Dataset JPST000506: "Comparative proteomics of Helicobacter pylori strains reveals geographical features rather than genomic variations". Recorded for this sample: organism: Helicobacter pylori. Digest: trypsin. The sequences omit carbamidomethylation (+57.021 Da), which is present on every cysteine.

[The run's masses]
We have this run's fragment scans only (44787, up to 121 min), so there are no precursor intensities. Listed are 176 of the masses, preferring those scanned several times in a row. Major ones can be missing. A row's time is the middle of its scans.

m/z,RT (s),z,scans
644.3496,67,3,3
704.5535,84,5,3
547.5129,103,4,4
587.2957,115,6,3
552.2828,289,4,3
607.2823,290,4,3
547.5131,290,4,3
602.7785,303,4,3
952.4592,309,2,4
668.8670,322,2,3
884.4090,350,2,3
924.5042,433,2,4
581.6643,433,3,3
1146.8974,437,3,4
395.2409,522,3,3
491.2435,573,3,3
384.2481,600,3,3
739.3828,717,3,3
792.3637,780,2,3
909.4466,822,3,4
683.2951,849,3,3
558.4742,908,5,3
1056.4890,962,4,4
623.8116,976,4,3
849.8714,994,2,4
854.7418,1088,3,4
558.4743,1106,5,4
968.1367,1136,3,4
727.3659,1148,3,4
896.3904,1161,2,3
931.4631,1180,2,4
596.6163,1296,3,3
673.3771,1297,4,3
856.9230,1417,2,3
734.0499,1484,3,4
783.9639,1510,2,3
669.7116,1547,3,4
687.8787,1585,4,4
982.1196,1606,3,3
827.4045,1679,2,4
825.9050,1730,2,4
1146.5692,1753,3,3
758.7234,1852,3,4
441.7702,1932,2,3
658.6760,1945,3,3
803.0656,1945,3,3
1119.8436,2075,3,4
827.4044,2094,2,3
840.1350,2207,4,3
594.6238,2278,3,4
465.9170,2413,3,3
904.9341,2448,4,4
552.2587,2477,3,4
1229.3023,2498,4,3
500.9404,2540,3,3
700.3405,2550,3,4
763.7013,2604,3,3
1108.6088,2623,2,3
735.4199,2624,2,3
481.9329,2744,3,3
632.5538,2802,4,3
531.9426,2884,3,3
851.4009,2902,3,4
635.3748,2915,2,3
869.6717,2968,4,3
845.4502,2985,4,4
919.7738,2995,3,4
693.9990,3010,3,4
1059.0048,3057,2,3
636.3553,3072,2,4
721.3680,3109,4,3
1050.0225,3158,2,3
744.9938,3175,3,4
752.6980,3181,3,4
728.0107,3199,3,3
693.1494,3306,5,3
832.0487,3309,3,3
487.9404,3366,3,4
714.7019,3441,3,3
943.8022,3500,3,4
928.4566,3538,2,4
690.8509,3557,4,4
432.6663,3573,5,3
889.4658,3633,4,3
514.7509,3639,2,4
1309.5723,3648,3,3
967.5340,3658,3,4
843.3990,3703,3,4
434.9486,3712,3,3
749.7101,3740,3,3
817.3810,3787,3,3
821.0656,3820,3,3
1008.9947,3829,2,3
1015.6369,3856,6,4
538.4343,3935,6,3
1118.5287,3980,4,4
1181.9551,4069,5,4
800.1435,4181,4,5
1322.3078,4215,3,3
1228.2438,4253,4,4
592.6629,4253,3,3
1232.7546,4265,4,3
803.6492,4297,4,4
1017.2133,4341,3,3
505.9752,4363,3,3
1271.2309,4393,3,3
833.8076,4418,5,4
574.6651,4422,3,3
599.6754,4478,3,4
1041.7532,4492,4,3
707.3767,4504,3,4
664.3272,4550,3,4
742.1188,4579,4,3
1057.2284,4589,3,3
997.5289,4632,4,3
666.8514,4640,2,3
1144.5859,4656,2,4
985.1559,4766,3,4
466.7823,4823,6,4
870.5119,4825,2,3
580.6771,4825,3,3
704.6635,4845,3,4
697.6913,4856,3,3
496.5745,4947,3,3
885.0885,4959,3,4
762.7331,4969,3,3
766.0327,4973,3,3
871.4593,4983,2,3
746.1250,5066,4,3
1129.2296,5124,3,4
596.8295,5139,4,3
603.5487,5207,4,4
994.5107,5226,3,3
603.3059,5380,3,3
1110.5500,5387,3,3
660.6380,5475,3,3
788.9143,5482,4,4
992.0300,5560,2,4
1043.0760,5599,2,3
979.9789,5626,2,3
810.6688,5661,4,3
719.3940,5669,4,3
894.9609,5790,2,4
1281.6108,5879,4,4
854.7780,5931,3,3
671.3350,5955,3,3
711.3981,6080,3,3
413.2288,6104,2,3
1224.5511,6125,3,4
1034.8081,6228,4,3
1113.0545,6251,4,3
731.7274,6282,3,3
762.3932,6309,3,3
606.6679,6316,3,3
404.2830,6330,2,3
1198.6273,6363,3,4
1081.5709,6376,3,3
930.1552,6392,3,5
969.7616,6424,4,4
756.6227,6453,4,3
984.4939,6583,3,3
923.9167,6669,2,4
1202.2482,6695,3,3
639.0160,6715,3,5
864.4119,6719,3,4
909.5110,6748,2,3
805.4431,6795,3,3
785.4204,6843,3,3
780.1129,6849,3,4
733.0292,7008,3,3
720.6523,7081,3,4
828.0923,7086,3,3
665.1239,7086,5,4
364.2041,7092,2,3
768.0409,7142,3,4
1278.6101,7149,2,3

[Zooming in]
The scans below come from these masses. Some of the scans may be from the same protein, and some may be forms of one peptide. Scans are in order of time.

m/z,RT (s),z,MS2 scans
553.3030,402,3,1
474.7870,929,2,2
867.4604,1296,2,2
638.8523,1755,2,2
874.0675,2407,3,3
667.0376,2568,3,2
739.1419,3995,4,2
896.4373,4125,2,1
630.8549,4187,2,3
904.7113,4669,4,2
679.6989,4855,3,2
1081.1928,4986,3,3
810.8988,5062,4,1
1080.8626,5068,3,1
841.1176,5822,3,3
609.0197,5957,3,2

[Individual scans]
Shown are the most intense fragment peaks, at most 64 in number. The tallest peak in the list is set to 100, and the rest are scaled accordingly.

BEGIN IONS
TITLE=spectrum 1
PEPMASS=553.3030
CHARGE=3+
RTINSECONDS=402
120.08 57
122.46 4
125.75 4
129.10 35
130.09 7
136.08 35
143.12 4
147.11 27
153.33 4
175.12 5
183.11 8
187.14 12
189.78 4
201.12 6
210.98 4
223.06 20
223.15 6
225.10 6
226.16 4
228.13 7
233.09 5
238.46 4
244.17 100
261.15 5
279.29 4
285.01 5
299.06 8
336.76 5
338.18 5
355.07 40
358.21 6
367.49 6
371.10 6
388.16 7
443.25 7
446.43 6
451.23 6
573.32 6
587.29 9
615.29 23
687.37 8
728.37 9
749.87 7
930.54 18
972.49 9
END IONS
Identified fragments:
147.11  y1
244.17  y2
573.32  y5
930.54  y8
228.13  b2
615.29  b5
728.37  b6
972.49  b8
129.10  y1-H2O
130.09  y1-NH3
226.16  y2-H2O
587.29  a5
225.10  internal-SH
338.18  internal-SHL
358.21  internal-LPF
388.16  internal-YSH
443.25  internal-ITID
687.37  internal-PFITID
120.08  immonium F
136.08  immonium Y
Putative peptide: INYSHLPFITIDPK
Assignment confidence: 0.65
Next best: INYSHIPFITIDPK (0.30)
Protein: VacB/RNase II family 3'-5' exoribonuclease (HG562_06125, A0AAE7P5V4)

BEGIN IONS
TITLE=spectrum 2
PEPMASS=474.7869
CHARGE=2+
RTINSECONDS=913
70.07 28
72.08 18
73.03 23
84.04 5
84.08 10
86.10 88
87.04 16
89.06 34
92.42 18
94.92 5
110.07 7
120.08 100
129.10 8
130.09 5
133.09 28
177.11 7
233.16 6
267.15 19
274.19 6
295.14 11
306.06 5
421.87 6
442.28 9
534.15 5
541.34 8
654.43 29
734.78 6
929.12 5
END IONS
Identified fragments:
442.28  y4
541.34  y5
654.43  y6
295.14  b2
267.15  a2
70.07  immonium P
72.08  immonium V
86.10  immonium L/I
120.08  immonium F
Putative peptide: FFIVPGLR
Assignment confidence: 0.90
Next best: none
Protein: Ligand-gated channel (CV728_08445, A0A518YHH2)

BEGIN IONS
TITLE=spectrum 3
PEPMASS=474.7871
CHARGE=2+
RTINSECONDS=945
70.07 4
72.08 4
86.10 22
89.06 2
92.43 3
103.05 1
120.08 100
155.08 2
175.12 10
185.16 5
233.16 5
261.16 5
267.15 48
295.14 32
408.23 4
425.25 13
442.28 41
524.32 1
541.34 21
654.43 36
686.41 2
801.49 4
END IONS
Same precursor as scan 2. Recurring here: that scan's b2, y4, y5 and y6.
Identified fragments:
175.12  y1
442.28  y4
541.34  y5
654.43  y6
801.49  y7
295.14  b2
408.23  b3
425.25  y4-NH3
524.32  y5-NH3
267.15  a2
155.08  internal-PG
233.16  internal-FI-CO
261.16  internal-FI
70.07  immonium P
72.08  immonium V
86.10  immonium L/I
120.08  immonium F
Putative peptide: FFIVPGLR
Assignment confidence: 0.99
Next best: none
Protein: Ligand-gated channel (CV728_08445, A0A518YHH2)

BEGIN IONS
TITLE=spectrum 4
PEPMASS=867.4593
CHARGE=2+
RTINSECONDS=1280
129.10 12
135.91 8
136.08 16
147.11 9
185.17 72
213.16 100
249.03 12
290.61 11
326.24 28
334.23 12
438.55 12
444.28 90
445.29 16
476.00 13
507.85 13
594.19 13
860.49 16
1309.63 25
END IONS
Identified fragments:
147.11  y1
444.28  y4
213.16  b2
326.24  b3
129.10  y1-H2O
185.17  a2
Putative peptide: IVIVDFNETCVPSLK
Assignment confidence: 0.90
Next best: none
Protein: Exonuclease (BB432_02385, A0AAX0RIQ8)

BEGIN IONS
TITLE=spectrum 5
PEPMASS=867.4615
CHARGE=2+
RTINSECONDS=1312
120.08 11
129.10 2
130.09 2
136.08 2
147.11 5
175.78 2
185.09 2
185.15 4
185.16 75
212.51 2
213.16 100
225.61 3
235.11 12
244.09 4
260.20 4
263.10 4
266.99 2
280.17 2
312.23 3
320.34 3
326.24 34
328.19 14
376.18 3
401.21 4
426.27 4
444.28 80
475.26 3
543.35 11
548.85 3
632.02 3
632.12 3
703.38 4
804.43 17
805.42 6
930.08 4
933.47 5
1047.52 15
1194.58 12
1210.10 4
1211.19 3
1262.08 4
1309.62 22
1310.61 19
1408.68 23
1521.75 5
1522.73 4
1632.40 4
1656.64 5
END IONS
The same precursor as scan 4. The peaks in common include that scan's b2, b3, y1 and y4.
Identified fragments:
147.11  y1
260.20  y2
444.28  y4
543.35  y5
703.38  y6
804.43  y7
933.47  y8
1047.52  y9
1194.58  y10
1309.62  y11
1408.68  y12
1521.75  y13
213.16  b2
326.24  b3
129.10  y1-H2O
130.09  y1-NH3
426.27  y4-H2O
185.16  a2
185.09  internal-PS
235.11  internal-DF-CO
244.09  internal-NE
263.10  internal-DF
312.23  internal-VIV
328.19  internal-IVD
120.08  immonium F
Putative peptide: IVIVDFNETCVPSLK
Assignment confidence: 0.99
Next best: none
Protein: Exonuclease (BB432_02385, A0AAX0RIQ8)

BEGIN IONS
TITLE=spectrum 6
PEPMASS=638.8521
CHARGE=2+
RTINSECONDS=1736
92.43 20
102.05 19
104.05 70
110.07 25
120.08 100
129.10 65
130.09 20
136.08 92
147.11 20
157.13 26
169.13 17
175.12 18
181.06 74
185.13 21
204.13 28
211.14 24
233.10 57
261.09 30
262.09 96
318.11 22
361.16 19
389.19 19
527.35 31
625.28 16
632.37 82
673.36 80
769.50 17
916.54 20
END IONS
Identified fragments:
147.11  y1
204.13  y2
527.35  y5
916.54  y8
262.09  b2
361.16  b3
129.10  y1-H2O
130.09  y1-NH3
102.05  immonium E
104.05  immonium M
120.08  immonium F
Putative peptide: NM(+15.99)VFELPIIGK
Assignment confidence: 0.99
Next best: none
Protein: Malate:quinone oxidoreductase (mqo, O24913)

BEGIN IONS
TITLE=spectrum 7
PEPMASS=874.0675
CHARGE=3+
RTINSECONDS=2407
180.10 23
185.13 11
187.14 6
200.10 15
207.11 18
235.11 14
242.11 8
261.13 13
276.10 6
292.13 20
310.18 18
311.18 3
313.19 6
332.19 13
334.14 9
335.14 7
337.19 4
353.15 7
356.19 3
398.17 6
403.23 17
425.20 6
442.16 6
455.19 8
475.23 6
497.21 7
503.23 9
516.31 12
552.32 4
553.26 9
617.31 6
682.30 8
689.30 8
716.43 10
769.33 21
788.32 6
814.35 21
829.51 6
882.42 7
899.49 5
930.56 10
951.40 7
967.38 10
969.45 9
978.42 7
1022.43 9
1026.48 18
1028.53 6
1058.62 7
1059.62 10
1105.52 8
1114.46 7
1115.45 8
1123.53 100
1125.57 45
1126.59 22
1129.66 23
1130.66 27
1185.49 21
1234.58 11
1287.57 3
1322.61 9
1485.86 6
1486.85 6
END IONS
Identified fragments:
310.18  y2
425.20  y3
553.26  y4
682.30  y5
769.33  y6
882.42  y7
969.45  y8
1026.48  y9
1123.53  y10
1322.61  y12
235.11  b2
398.17  b3
689.30  b5
967.38  b7
1114.46  b8
1185.49  b9
1105.52  y10-H2O
1234.58  y11-NH3
207.11  a2
242.11  internal-PGS
313.19  internal-IAQ
332.19  internal-FAI
334.14  internal-DFA
442.16  internal-YYD
455.19  internal-YYQ
497.21  internal-YDFA
1115.45  b8 13C
Putative peptide: AYYQYYDFAIAQPGSLSEQDYK
Assignment confidence: 0.99
Next best: none
Protein: Ligand-gated channel (CV728_08445, A0A518YHH2)

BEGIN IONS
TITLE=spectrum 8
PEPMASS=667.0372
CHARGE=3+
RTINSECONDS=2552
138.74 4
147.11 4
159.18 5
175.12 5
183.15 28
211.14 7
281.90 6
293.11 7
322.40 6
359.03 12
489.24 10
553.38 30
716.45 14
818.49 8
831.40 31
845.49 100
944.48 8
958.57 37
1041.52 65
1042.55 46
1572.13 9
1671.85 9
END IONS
Identified fragments:
175.12  y1
489.24  y4
831.40  y7
944.48  y8
1041.52  y9
553.38  b5
716.45  b6
845.49  b7
958.57  b8
183.15  internal-IP-CO
211.14  internal-IP
293.11  internal-YE
Putative peptide: RLALVYEIPLDNLENAR
Assignment confidence: 0.99
Next best: none
Protein: VacB/RNase II family 3'-5' exoribonuclease (HG562_06125, A0AAE7P5V4)

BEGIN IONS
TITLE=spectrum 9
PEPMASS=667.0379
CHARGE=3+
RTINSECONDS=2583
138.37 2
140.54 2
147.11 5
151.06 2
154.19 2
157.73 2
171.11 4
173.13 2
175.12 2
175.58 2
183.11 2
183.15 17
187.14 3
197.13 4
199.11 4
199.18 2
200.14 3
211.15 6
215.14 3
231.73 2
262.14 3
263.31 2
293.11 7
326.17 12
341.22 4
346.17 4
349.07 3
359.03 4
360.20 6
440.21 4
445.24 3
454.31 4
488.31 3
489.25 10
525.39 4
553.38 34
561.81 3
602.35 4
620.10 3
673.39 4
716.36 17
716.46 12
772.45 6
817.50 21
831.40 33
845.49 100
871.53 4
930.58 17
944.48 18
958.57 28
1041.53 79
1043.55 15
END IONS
Same precursor as scan 8. Shared peaks include that scan's b5, b7, b8, y1, y4, y7, y8 and y9.
Identified fragments:
175.12  y1
360.20  y3
489.25  y4
716.36  y6
831.40  y7
944.48  y8
1041.53  y9
454.31  b4
553.38  b5
845.49  b7
958.57  b8
525.39  a5
817.50  a7
930.58  a8
183.15  internal-IP-CO
211.15  internal-IP
293.11  internal-YE
326.17  internal-PLD
440.21  internal-PLDN
Putative peptide: RLALVYEIPLDNLENAR
Assignment confidence: 0.99
Next best: none
Protein: VacB/RNase II family 3'-5' exoribonuclease (HG562_06125, A0AAE7P5V4)

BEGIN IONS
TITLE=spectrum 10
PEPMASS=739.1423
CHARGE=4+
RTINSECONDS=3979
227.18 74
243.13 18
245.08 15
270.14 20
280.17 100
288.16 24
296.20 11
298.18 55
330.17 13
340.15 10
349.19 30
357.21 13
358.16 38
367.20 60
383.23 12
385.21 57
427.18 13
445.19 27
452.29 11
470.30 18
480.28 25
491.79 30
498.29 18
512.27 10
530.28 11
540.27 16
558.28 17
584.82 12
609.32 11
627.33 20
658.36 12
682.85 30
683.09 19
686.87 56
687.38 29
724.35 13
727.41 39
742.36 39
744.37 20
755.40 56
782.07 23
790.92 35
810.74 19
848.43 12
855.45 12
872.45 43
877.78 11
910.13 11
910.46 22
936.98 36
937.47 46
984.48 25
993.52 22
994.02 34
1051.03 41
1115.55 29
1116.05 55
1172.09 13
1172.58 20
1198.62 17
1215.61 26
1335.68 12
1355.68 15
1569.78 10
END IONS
Identified fragments:
727.41  y6
491.79  y8(2+)
584.82  y10(2+)
658.36  y11(2+)
686.87  y12(2+)
755.40  y13(2+)
790.92  y14(2+)
872.45  y15(2+)
936.98  y16(2+)
993.52  y17(2+)
1051.03  y18(2+)
1115.55  y19(2+)
1172.09  y20(2+)
1215.61  y21(2+)
810.74  y21(3+)
848.43  y22(3+)
227.18  b2
1355.68  y24-NH3(2+)
270.14  internal-SLS-H2O
280.17  internal-IPS-H2O
288.16  internal-SLS
298.18  internal-IPS
330.17  internal-SLE
340.15  internal-LED-H2O
358.16  internal-LED
385.21  internal-PSLS
445.19  internal-SLED
498.29  internal-PSLSL
627.33  internal-PSLSLE
994.02  y17(2+) 13C
1116.05  y19(2+) 13C
Putative peptide: IIPSLSLEDLEYAHGFGEVRPQVLDR
Assignment confidence: 0.99
Next best: none
Protein: Malate:quinone oxidoreductase (mqo, O24913)

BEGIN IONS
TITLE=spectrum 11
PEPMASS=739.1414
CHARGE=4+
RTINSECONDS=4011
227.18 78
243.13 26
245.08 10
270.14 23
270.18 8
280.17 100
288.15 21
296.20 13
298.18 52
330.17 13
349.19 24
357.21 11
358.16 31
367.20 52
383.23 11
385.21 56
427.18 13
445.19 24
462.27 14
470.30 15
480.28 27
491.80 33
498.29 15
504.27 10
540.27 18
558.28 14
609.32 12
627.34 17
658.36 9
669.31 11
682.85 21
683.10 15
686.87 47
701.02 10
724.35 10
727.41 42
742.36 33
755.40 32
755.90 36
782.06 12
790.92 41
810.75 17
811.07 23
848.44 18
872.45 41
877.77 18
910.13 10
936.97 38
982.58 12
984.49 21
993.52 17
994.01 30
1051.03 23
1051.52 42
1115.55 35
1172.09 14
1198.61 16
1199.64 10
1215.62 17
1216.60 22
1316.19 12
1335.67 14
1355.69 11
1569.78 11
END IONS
The same precursor as scan 10. Recurring here: scan 10's y16(2+), y17(2+), y18(2+), y19(2+), y20(2+), y21(2+), y21(3+) and y22(3+).
Identified fragments:
727.41  y6
982.58  y8
491.80  y8(2+)
658.36  y11(2+)
686.87  y12(2+)
755.40  y13(2+)
790.92  y14(2+)
872.45  y15(2+)
936.97  y16(2+)
993.52  y17(2+)
1051.03  y18(2+)
701.02  y18(3+)
1115.55  y19(2+)
1172.09  y20(2+)
1215.62  y21(2+)
810.75  y21(3+)
848.44  y22(3+)
227.18  b2
1355.69  b12-H2O
270.14  internal-SLS-H2O
280.17  internal-IPS-H2O
288.15  internal-SLS
298.18  internal-IPS
330.17  internal-SLE
358.16  internal-LED
385.21  internal-PSLS
445.19  internal-SLED
498.29  internal-PSLSL
627.34  internal-PSLSLE
755.90  y13(2+) 13C
1051.52  y18(2+) 13C
Putative peptide: IIPSLSLEDLEYAHGFGEVRPQVLDR
Assignment confidence: 0.99
Next best: none
Protein: Malate:quinone oxidoreductase (mqo, O24913)

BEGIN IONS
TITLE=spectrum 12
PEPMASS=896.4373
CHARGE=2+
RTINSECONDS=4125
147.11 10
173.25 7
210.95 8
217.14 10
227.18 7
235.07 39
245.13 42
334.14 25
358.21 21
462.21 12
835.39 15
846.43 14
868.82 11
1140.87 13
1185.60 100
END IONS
Identified fragments:
147.11  y1
846.43  y7
235.07  b2
334.14  b3
Putative peptide: SM(+15.99)VLEQLEEELEAQK
Assignment confidence: 0.90
Next best: none
Protein: a variant or close relative of Ribonuclease Y (rny, O25455)

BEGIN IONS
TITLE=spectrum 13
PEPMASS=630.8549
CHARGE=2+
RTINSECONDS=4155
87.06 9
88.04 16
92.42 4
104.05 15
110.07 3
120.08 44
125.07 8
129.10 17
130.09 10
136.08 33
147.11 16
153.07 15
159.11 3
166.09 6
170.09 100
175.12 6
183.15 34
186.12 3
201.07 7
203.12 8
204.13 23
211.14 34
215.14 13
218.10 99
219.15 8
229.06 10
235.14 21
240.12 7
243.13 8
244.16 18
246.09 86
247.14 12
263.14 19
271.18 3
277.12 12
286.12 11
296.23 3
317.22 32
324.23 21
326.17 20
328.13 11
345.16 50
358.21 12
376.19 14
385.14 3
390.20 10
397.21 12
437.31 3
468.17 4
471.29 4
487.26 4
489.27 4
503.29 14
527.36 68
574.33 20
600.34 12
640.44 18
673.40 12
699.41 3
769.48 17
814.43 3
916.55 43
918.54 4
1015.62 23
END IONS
Compared with scan 6, this peptide measures about 15.99 Da lighter. The peaks in common include scan 6's y1, y2, y5 and y8. Shifted by that mass: that scan's b2 to 246.09, b3 to 345.16.
Identified fragments:
147.11  y1
204.13  y2
317.22  y3
527.36  y5
640.44  y6
769.48  y7
916.55  y8
1015.62  y9
246.09  b2
345.16  b3
129.10  y1-H2O
130.09  y1-NH3
186.12  y2-H2O
229.06  b2-NH3
328.13  b3-NH3
87.06  a1
218.10  a2
183.15  internal-LP-CO
211.14  internal-LP
215.14  internal-EL-CO
219.15  internal-VF-CO
243.13  internal-EL
247.14  internal-VF
277.12  internal-FE
324.23  internal-LPI
376.19  internal-VFE
390.20  internal-FEL
437.31  internal-LPII
487.26  internal-FELP
489.27  internal-VFEL
104.05  immonium M
120.08  immonium F
Putative peptide: NMVFELPIIGK
Assignment confidence: 0.99
Next best: none
Protein: Malate:quinone oxidoreductase (mqo, O24913)
Probably mixed in: VYLPIDAVTTDDILNPK (3+, m/z 629.68): y2 244.16, b2 263.14, y3 358.21, y4 471.29, y6 699.41, y7 814.43

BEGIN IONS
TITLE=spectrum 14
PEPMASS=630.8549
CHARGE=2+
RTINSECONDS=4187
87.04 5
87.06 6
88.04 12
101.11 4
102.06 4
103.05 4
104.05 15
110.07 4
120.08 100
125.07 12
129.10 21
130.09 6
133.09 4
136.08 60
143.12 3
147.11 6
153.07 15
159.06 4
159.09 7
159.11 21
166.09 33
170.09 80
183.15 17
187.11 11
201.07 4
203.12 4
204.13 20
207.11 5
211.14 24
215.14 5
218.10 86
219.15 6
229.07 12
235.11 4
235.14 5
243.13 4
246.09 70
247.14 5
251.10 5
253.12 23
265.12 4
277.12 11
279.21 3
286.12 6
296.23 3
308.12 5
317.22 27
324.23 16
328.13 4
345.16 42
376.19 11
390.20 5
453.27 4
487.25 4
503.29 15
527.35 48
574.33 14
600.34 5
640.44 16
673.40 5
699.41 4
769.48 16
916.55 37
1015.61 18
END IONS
The same precursor as scan 13. Shared peaks include scan 13's y1, y2, y3, y5, y6, y7, y8 and y9.
Identified fragments:
147.11  y1
204.13  y2
317.22  y3
527.35  y5
640.44  y6
769.48  y7
916.55  y8
1015.61  y9
246.09  b2
345.16  b3
129.10  y1-H2O
130.09  y1-NH3
187.11  y2-NH3
229.07  b2-NH3
328.13  b3-NH3
87.06  a1
218.10  a2
183.15  internal-LP-CO
211.14  internal-LP
215.14  internal-EL-CO
219.15  internal-VF-CO
243.13  internal-EL
247.14  internal-VF
277.12  internal-FE
324.23  internal-LPI
376.19  internal-VFE
390.20  internal-FEL
453.27  internal-ELPI
487.25  internal-FELP
101.11  immonium K
102.06  immonium E
104.05  immonium M
120.08  immonium F
Putative peptide: NMVFELPIIGK
Assignment confidence: 0.99
Next best: none
Protein: Malate:quinone oxidoreductase (mqo, O24913)

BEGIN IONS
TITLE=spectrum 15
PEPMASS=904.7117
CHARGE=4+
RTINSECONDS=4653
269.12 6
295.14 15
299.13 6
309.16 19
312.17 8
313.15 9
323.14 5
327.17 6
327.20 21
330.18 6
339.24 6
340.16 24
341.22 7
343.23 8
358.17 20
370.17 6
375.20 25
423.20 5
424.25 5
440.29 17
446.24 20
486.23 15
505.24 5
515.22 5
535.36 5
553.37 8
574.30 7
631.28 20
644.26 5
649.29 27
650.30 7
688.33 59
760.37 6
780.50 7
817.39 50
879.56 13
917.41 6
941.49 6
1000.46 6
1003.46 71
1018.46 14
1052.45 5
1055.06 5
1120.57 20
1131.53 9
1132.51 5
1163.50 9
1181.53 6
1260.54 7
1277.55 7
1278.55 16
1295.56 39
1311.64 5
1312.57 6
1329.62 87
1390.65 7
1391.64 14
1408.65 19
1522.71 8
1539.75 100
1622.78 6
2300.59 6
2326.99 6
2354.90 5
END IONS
Identified fragments:
375.20  y3
446.24  y4
574.30  y5
688.33  y6
817.39  y7
1003.46  y8
1131.53  y9
1329.62  y11
1539.75  y13
941.49  y16(2+)
1055.06  y18(2+)
358.17  b5
486.23  b6
649.29  b7
917.41  b10
1018.46  b11
1181.53  b12
1295.56  b14
1408.65  b15
1312.57  y11-NH3
1522.71  y13-NH3
340.16  b5-H2O
631.28  b7-H2O
1000.46  b11-H2O
1163.50  b12-H2O
1277.55  b14-H2O
1278.55  b14-NH3
1390.65  b15-H2O
1391.64  b15-NH3
330.18  a5
269.12  internal-GPN
295.14  internal-PNT-H2O
309.16  internal-PTQ-H2O
313.15  internal-PNT
327.17  internal-PTQ
327.20  internal-IVN
339.24  internal-KPI
341.22  internal-NII
343.23  internal-ITK
370.17  internal-GPNT
440.29  internal-IVNI
Putative peptide: GGGSVQYGPNTYGGIVNIITKPIPTQWENQAAER
Assignment confidence: 0.99
Next best: none
Protein: Ligand-gated channel (CV728_08445, A0A518YHH2)

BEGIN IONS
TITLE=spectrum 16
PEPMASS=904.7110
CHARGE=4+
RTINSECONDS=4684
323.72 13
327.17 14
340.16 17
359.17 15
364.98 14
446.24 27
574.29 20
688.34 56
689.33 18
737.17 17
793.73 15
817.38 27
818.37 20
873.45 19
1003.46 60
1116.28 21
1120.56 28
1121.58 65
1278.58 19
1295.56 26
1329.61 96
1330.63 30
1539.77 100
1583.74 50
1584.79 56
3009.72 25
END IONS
The same precursor as scan 15. Shared peaks include that scan's b14, y4, y5, y6, y7, y8 and y11.
Identified fragments:
446.24  y4
574.29  y5
688.34  y6
817.38  y7
1003.46  y8
1329.61  y11
1295.56  b14
340.16  b5-H2O
327.17  internal-PTQ
Putative peptide: GGGSVQYGPNTYGGIVNIITKPIPTQWENQAAER
Assignment confidence: 0.60
Next best: none
Protein: Ligand-gated channel (CV728_08445, A0A518YHH2), if the peptide is right

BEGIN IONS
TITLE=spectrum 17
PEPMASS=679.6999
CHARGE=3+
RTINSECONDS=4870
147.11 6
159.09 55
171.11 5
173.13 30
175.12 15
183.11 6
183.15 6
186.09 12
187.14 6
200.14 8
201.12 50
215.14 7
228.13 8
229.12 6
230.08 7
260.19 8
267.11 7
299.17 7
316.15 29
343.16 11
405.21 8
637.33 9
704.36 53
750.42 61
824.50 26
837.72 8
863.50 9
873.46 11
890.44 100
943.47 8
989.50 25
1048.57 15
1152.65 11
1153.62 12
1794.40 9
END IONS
Identified fragments:
175.12  y1
405.21  y3
704.36  y6
890.44  y7
989.50  y8
215.14  b2
750.42  b7
863.50  b8
1048.57  b10
187.14  a2
171.11  internal-LG
186.09  internal-GQ
200.14  internal-QV-CO
201.12  internal-DL-CO
228.13  internal-QV
229.12  internal-DL
299.17  internal-LGQ
159.09  immonium W
Putative peptide: ITHADLVLGQVWGEITER
Assignment confidence: 0.90
Next best: none
Protein: VacB/RNase II family 3'-5' exoribonuclease (HG562_06125, A0AAE7P5V4)

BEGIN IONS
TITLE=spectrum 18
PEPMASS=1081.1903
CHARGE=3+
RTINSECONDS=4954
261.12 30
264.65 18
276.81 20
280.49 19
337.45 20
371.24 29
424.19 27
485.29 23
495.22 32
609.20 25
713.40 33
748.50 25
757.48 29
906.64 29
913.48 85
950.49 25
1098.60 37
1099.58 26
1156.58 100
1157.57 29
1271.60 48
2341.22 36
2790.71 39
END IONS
Identified fragments:
371.24  y3
485.29  y4
713.40  y6
913.48  y8
1156.58  y10
1271.60  y11
1098.60  b12
261.12  internal-PY
424.19  internal-PYY
Putative peptide: AAGLPAGYNLAVPYYATNYN(+0.98)GWAEVENPVR
Assignment confidence: 0.60
Next best: none
Protein: Ligand-gated channel (CV728_08445, A0A518YHH2), if the peptide is right

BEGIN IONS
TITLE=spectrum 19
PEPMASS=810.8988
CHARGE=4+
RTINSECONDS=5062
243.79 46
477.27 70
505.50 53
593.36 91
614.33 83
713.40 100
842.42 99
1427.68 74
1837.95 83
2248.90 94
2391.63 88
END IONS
Identified fragments:
614.33  y5
713.40  y6
842.42  y7
Putative peptide: AAGLPAGYNLAVPYYATNYNGWAEVENPVR
Assignment confidence: 0.60
Next best: none
Protein: Ligand-gated channel (CV728_08445, A0A518YHH2), if the peptide is right

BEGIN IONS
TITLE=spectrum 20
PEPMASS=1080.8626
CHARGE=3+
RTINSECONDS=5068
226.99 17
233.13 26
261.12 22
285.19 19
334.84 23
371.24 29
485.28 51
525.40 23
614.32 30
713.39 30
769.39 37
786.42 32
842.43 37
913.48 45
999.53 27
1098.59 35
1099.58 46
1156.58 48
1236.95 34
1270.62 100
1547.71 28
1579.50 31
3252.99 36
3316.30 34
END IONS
Identified fragments:
371.24  y3
485.28  y4
614.32  y5
713.39  y6
842.43  y7
913.48  y8
1156.58  y10
1270.62  y11
1547.71  y13
999.53  b11
1098.59  b12
233.13  internal-PY-CO
261.12  internal-PY
Putative peptide: AAGLPAGYNLAVPYYATNYNGWAEVENPVR
Assignment confidence: 0.90
Next best: none
Protein: Ligand-gated channel (CV728_08445, A0A518YHH2)

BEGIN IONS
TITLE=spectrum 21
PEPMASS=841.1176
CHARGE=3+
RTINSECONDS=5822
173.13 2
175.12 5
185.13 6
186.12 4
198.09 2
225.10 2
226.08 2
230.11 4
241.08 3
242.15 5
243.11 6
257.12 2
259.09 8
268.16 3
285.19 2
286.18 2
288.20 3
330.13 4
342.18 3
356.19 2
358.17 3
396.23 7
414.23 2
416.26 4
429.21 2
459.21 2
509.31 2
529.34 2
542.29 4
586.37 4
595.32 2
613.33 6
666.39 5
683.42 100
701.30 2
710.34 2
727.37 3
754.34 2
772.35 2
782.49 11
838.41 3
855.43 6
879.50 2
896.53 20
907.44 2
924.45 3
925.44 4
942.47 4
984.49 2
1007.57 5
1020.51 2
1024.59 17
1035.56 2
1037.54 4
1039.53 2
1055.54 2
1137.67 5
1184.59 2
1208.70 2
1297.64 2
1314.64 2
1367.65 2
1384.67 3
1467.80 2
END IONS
Identified fragments:
175.12  y1
288.20  y2
416.26  y3
529.34  y4
586.37  y5
683.42  y6
782.49  y7
896.53  y8
1024.59  y9
1137.67  y10
1208.70  y11
185.13  b2
286.18  b3
414.23  b4
542.29  b5
613.33  b6
727.37  b7
855.43  b8
942.47  b9
1055.54  b10
1184.59  b11
1384.67  b13
666.39  y6-NH3
879.50  y8-NH3
1007.57  y9-NH3
268.16  b3-H2O
396.23  b4-H2O
595.32  b6-H2O
710.34  b7-NH3
838.41  b8-NH3
924.45  b9-H2O
925.44  b9-NH3
1037.54  b10-H2O
1367.65  b13-NH3
230.11  internal-TQ
241.08  internal-EE-H2O
242.15  internal-LQ
243.11  internal-NQ
257.12  internal-QQ
259.09  internal-EE
330.13  internal-EEA
342.18  internal-QNV
356.19  internal-LQN
358.17  internal-TQQ
429.21  internal-TQQA
459.21  internal-SIEE
509.31  internal-PGLQI
Putative peptide: ALTQQANQSIEEALQNVPGLQIR
Assignment confidence: 0.99
Next best: none
Protein: Ligand-gated channel (CV728_08445, A0A518YHH2)

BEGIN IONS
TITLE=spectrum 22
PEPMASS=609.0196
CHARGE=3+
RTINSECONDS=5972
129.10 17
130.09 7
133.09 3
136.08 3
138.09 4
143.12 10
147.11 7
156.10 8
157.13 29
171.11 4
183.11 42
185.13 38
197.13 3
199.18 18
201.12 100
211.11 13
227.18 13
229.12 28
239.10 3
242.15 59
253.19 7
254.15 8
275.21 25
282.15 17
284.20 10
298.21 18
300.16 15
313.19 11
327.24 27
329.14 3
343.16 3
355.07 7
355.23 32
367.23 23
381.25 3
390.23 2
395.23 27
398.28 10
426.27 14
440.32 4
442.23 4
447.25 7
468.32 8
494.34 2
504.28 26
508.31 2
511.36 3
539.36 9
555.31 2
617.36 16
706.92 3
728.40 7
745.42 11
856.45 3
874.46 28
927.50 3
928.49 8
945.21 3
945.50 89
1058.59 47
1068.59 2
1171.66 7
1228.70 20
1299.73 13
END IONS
Identified fragments:
147.11  y1
275.21  y2
390.23  y3
447.25  y4
504.28  y5
617.36  y6
745.42  y7
874.46  y8
945.50  y9
1058.59  y10
1171.66  y11
1228.70  y12
1299.73  y13
706.92  y14(2+)
229.12  b2
300.16  b3
129.10  y1-H2O
130.09  y1-NH3
728.40  y7-NH3
856.45  y8-H2O
211.11  b2-H2O
282.15  b3-H2O
395.23  b4-H2O
508.31  b5-H2O
201.12  a2
143.12  internal-VA-CO
157.13  internal-AL-CO
171.11  internal-VA
185.13  internal-AL
199.18  internal-LL-CO
227.18  internal-LL
242.15  internal-QL
284.20  internal-VAL
298.21  internal-ALL
329.14  internal-AEQ
343.16  internal-LGGD
355.23  internal-LLAG
442.23  internal-IAEQ
Putative peptide: EVALLAGLIAEQLGGDKK
Assignment confidence: 0.99
Next best: none
Protein: Ribonuclease Y (rny, O25455)

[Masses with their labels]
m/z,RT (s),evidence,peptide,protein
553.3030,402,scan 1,INYSHLPFITIDPK (I or L uncertain),VacB/RNase II family 3'-5' exoribonuclease (A0AAE7P5V4)
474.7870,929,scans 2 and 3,FFIVPGLR,Ligand-gated channel (A0A518YHH2)
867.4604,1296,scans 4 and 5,IVIVDFNETCVPSLK,Exonuclease (A0AAX0RIQ8)
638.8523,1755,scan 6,NM(+15.99)VFELPIIGK,mqo
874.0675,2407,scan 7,AYYQYYDFAIAQPGSLSEQDYK,Ligand-gated channel (A0A518YHH2)
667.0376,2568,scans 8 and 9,RLALVYEIPLDNLENAR,VacB/RNase II family 3'-5' exoribonuclease (A0AAE7P5V4)
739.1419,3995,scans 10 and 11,IIPSLSLEDLEYAHGFGEVRPQVLDR,mqo
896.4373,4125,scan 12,SM(+15.99)VLEQLEEELEAQK,a variant or close relative of rny
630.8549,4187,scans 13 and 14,NMVFELPIIGK,mqo
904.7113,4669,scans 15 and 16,GGGSVQYGPNTYGGIVNIITKPIPTQWENQAAER,Ligand-gated channel (A0A518YHH2)
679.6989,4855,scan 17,ITHADLVLGQVWGEITER,VacB/RNase II family 3'-5' exoribonuclease (A0AAE7P5V4)
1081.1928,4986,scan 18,AAGLPAGYNLAVPYYATNYN(+0.98)GWAEVENPVR (uncertain),"Ligand-gated channel (A0A518YHH2), if the peptide is right"
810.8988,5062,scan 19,AAGLPAGYNLAVPYYATNYNGWAEVENPVR (uncertain),"Ligand-gated channel (A0A518YHH2), if the peptide is right"
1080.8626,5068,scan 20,AAGLPAGYNLAVPYYATNYNGWAEVENPVR,Ligand-gated channel (A0A518YHH2)
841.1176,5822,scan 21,ALTQQANQSIEEALQNVPGLQIR,Ligand-gated channel (A0A518YHH2)
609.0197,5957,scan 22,EVALLAGLIAEQLGGDKK,rny

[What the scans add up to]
- Scans 1, 8, 9 and 17: 3 peptides of VacB/RNase II family 3'-5' exoribonuclease (HG562_06125, A0AAE7P5V4). These scans cover residues 212-225, 298-314 and 621-638 of its 644 residues.
- Scans 2, 3, 7, 15, 20 and 21: 5 peptides of Ligand-gated channel (CV728_08445, A0A518YHH2). These scans cover residues 79-101, 165-198, 287-308, 381-410 and 512-519 of its 842 residues. Scans 16, 18 and 19 may belong here too.
- Scans 6, 10, 11, 13 and 14: 2 peptides of Malate:quinone oxidoreductase (mqo, O24913). These scans cover residues 339-349 and 359-384 of its 450 residues.
- Scans 12 and 22: 2 peptides of Ribonuclease Y (rny, O25455) or of its close relatives.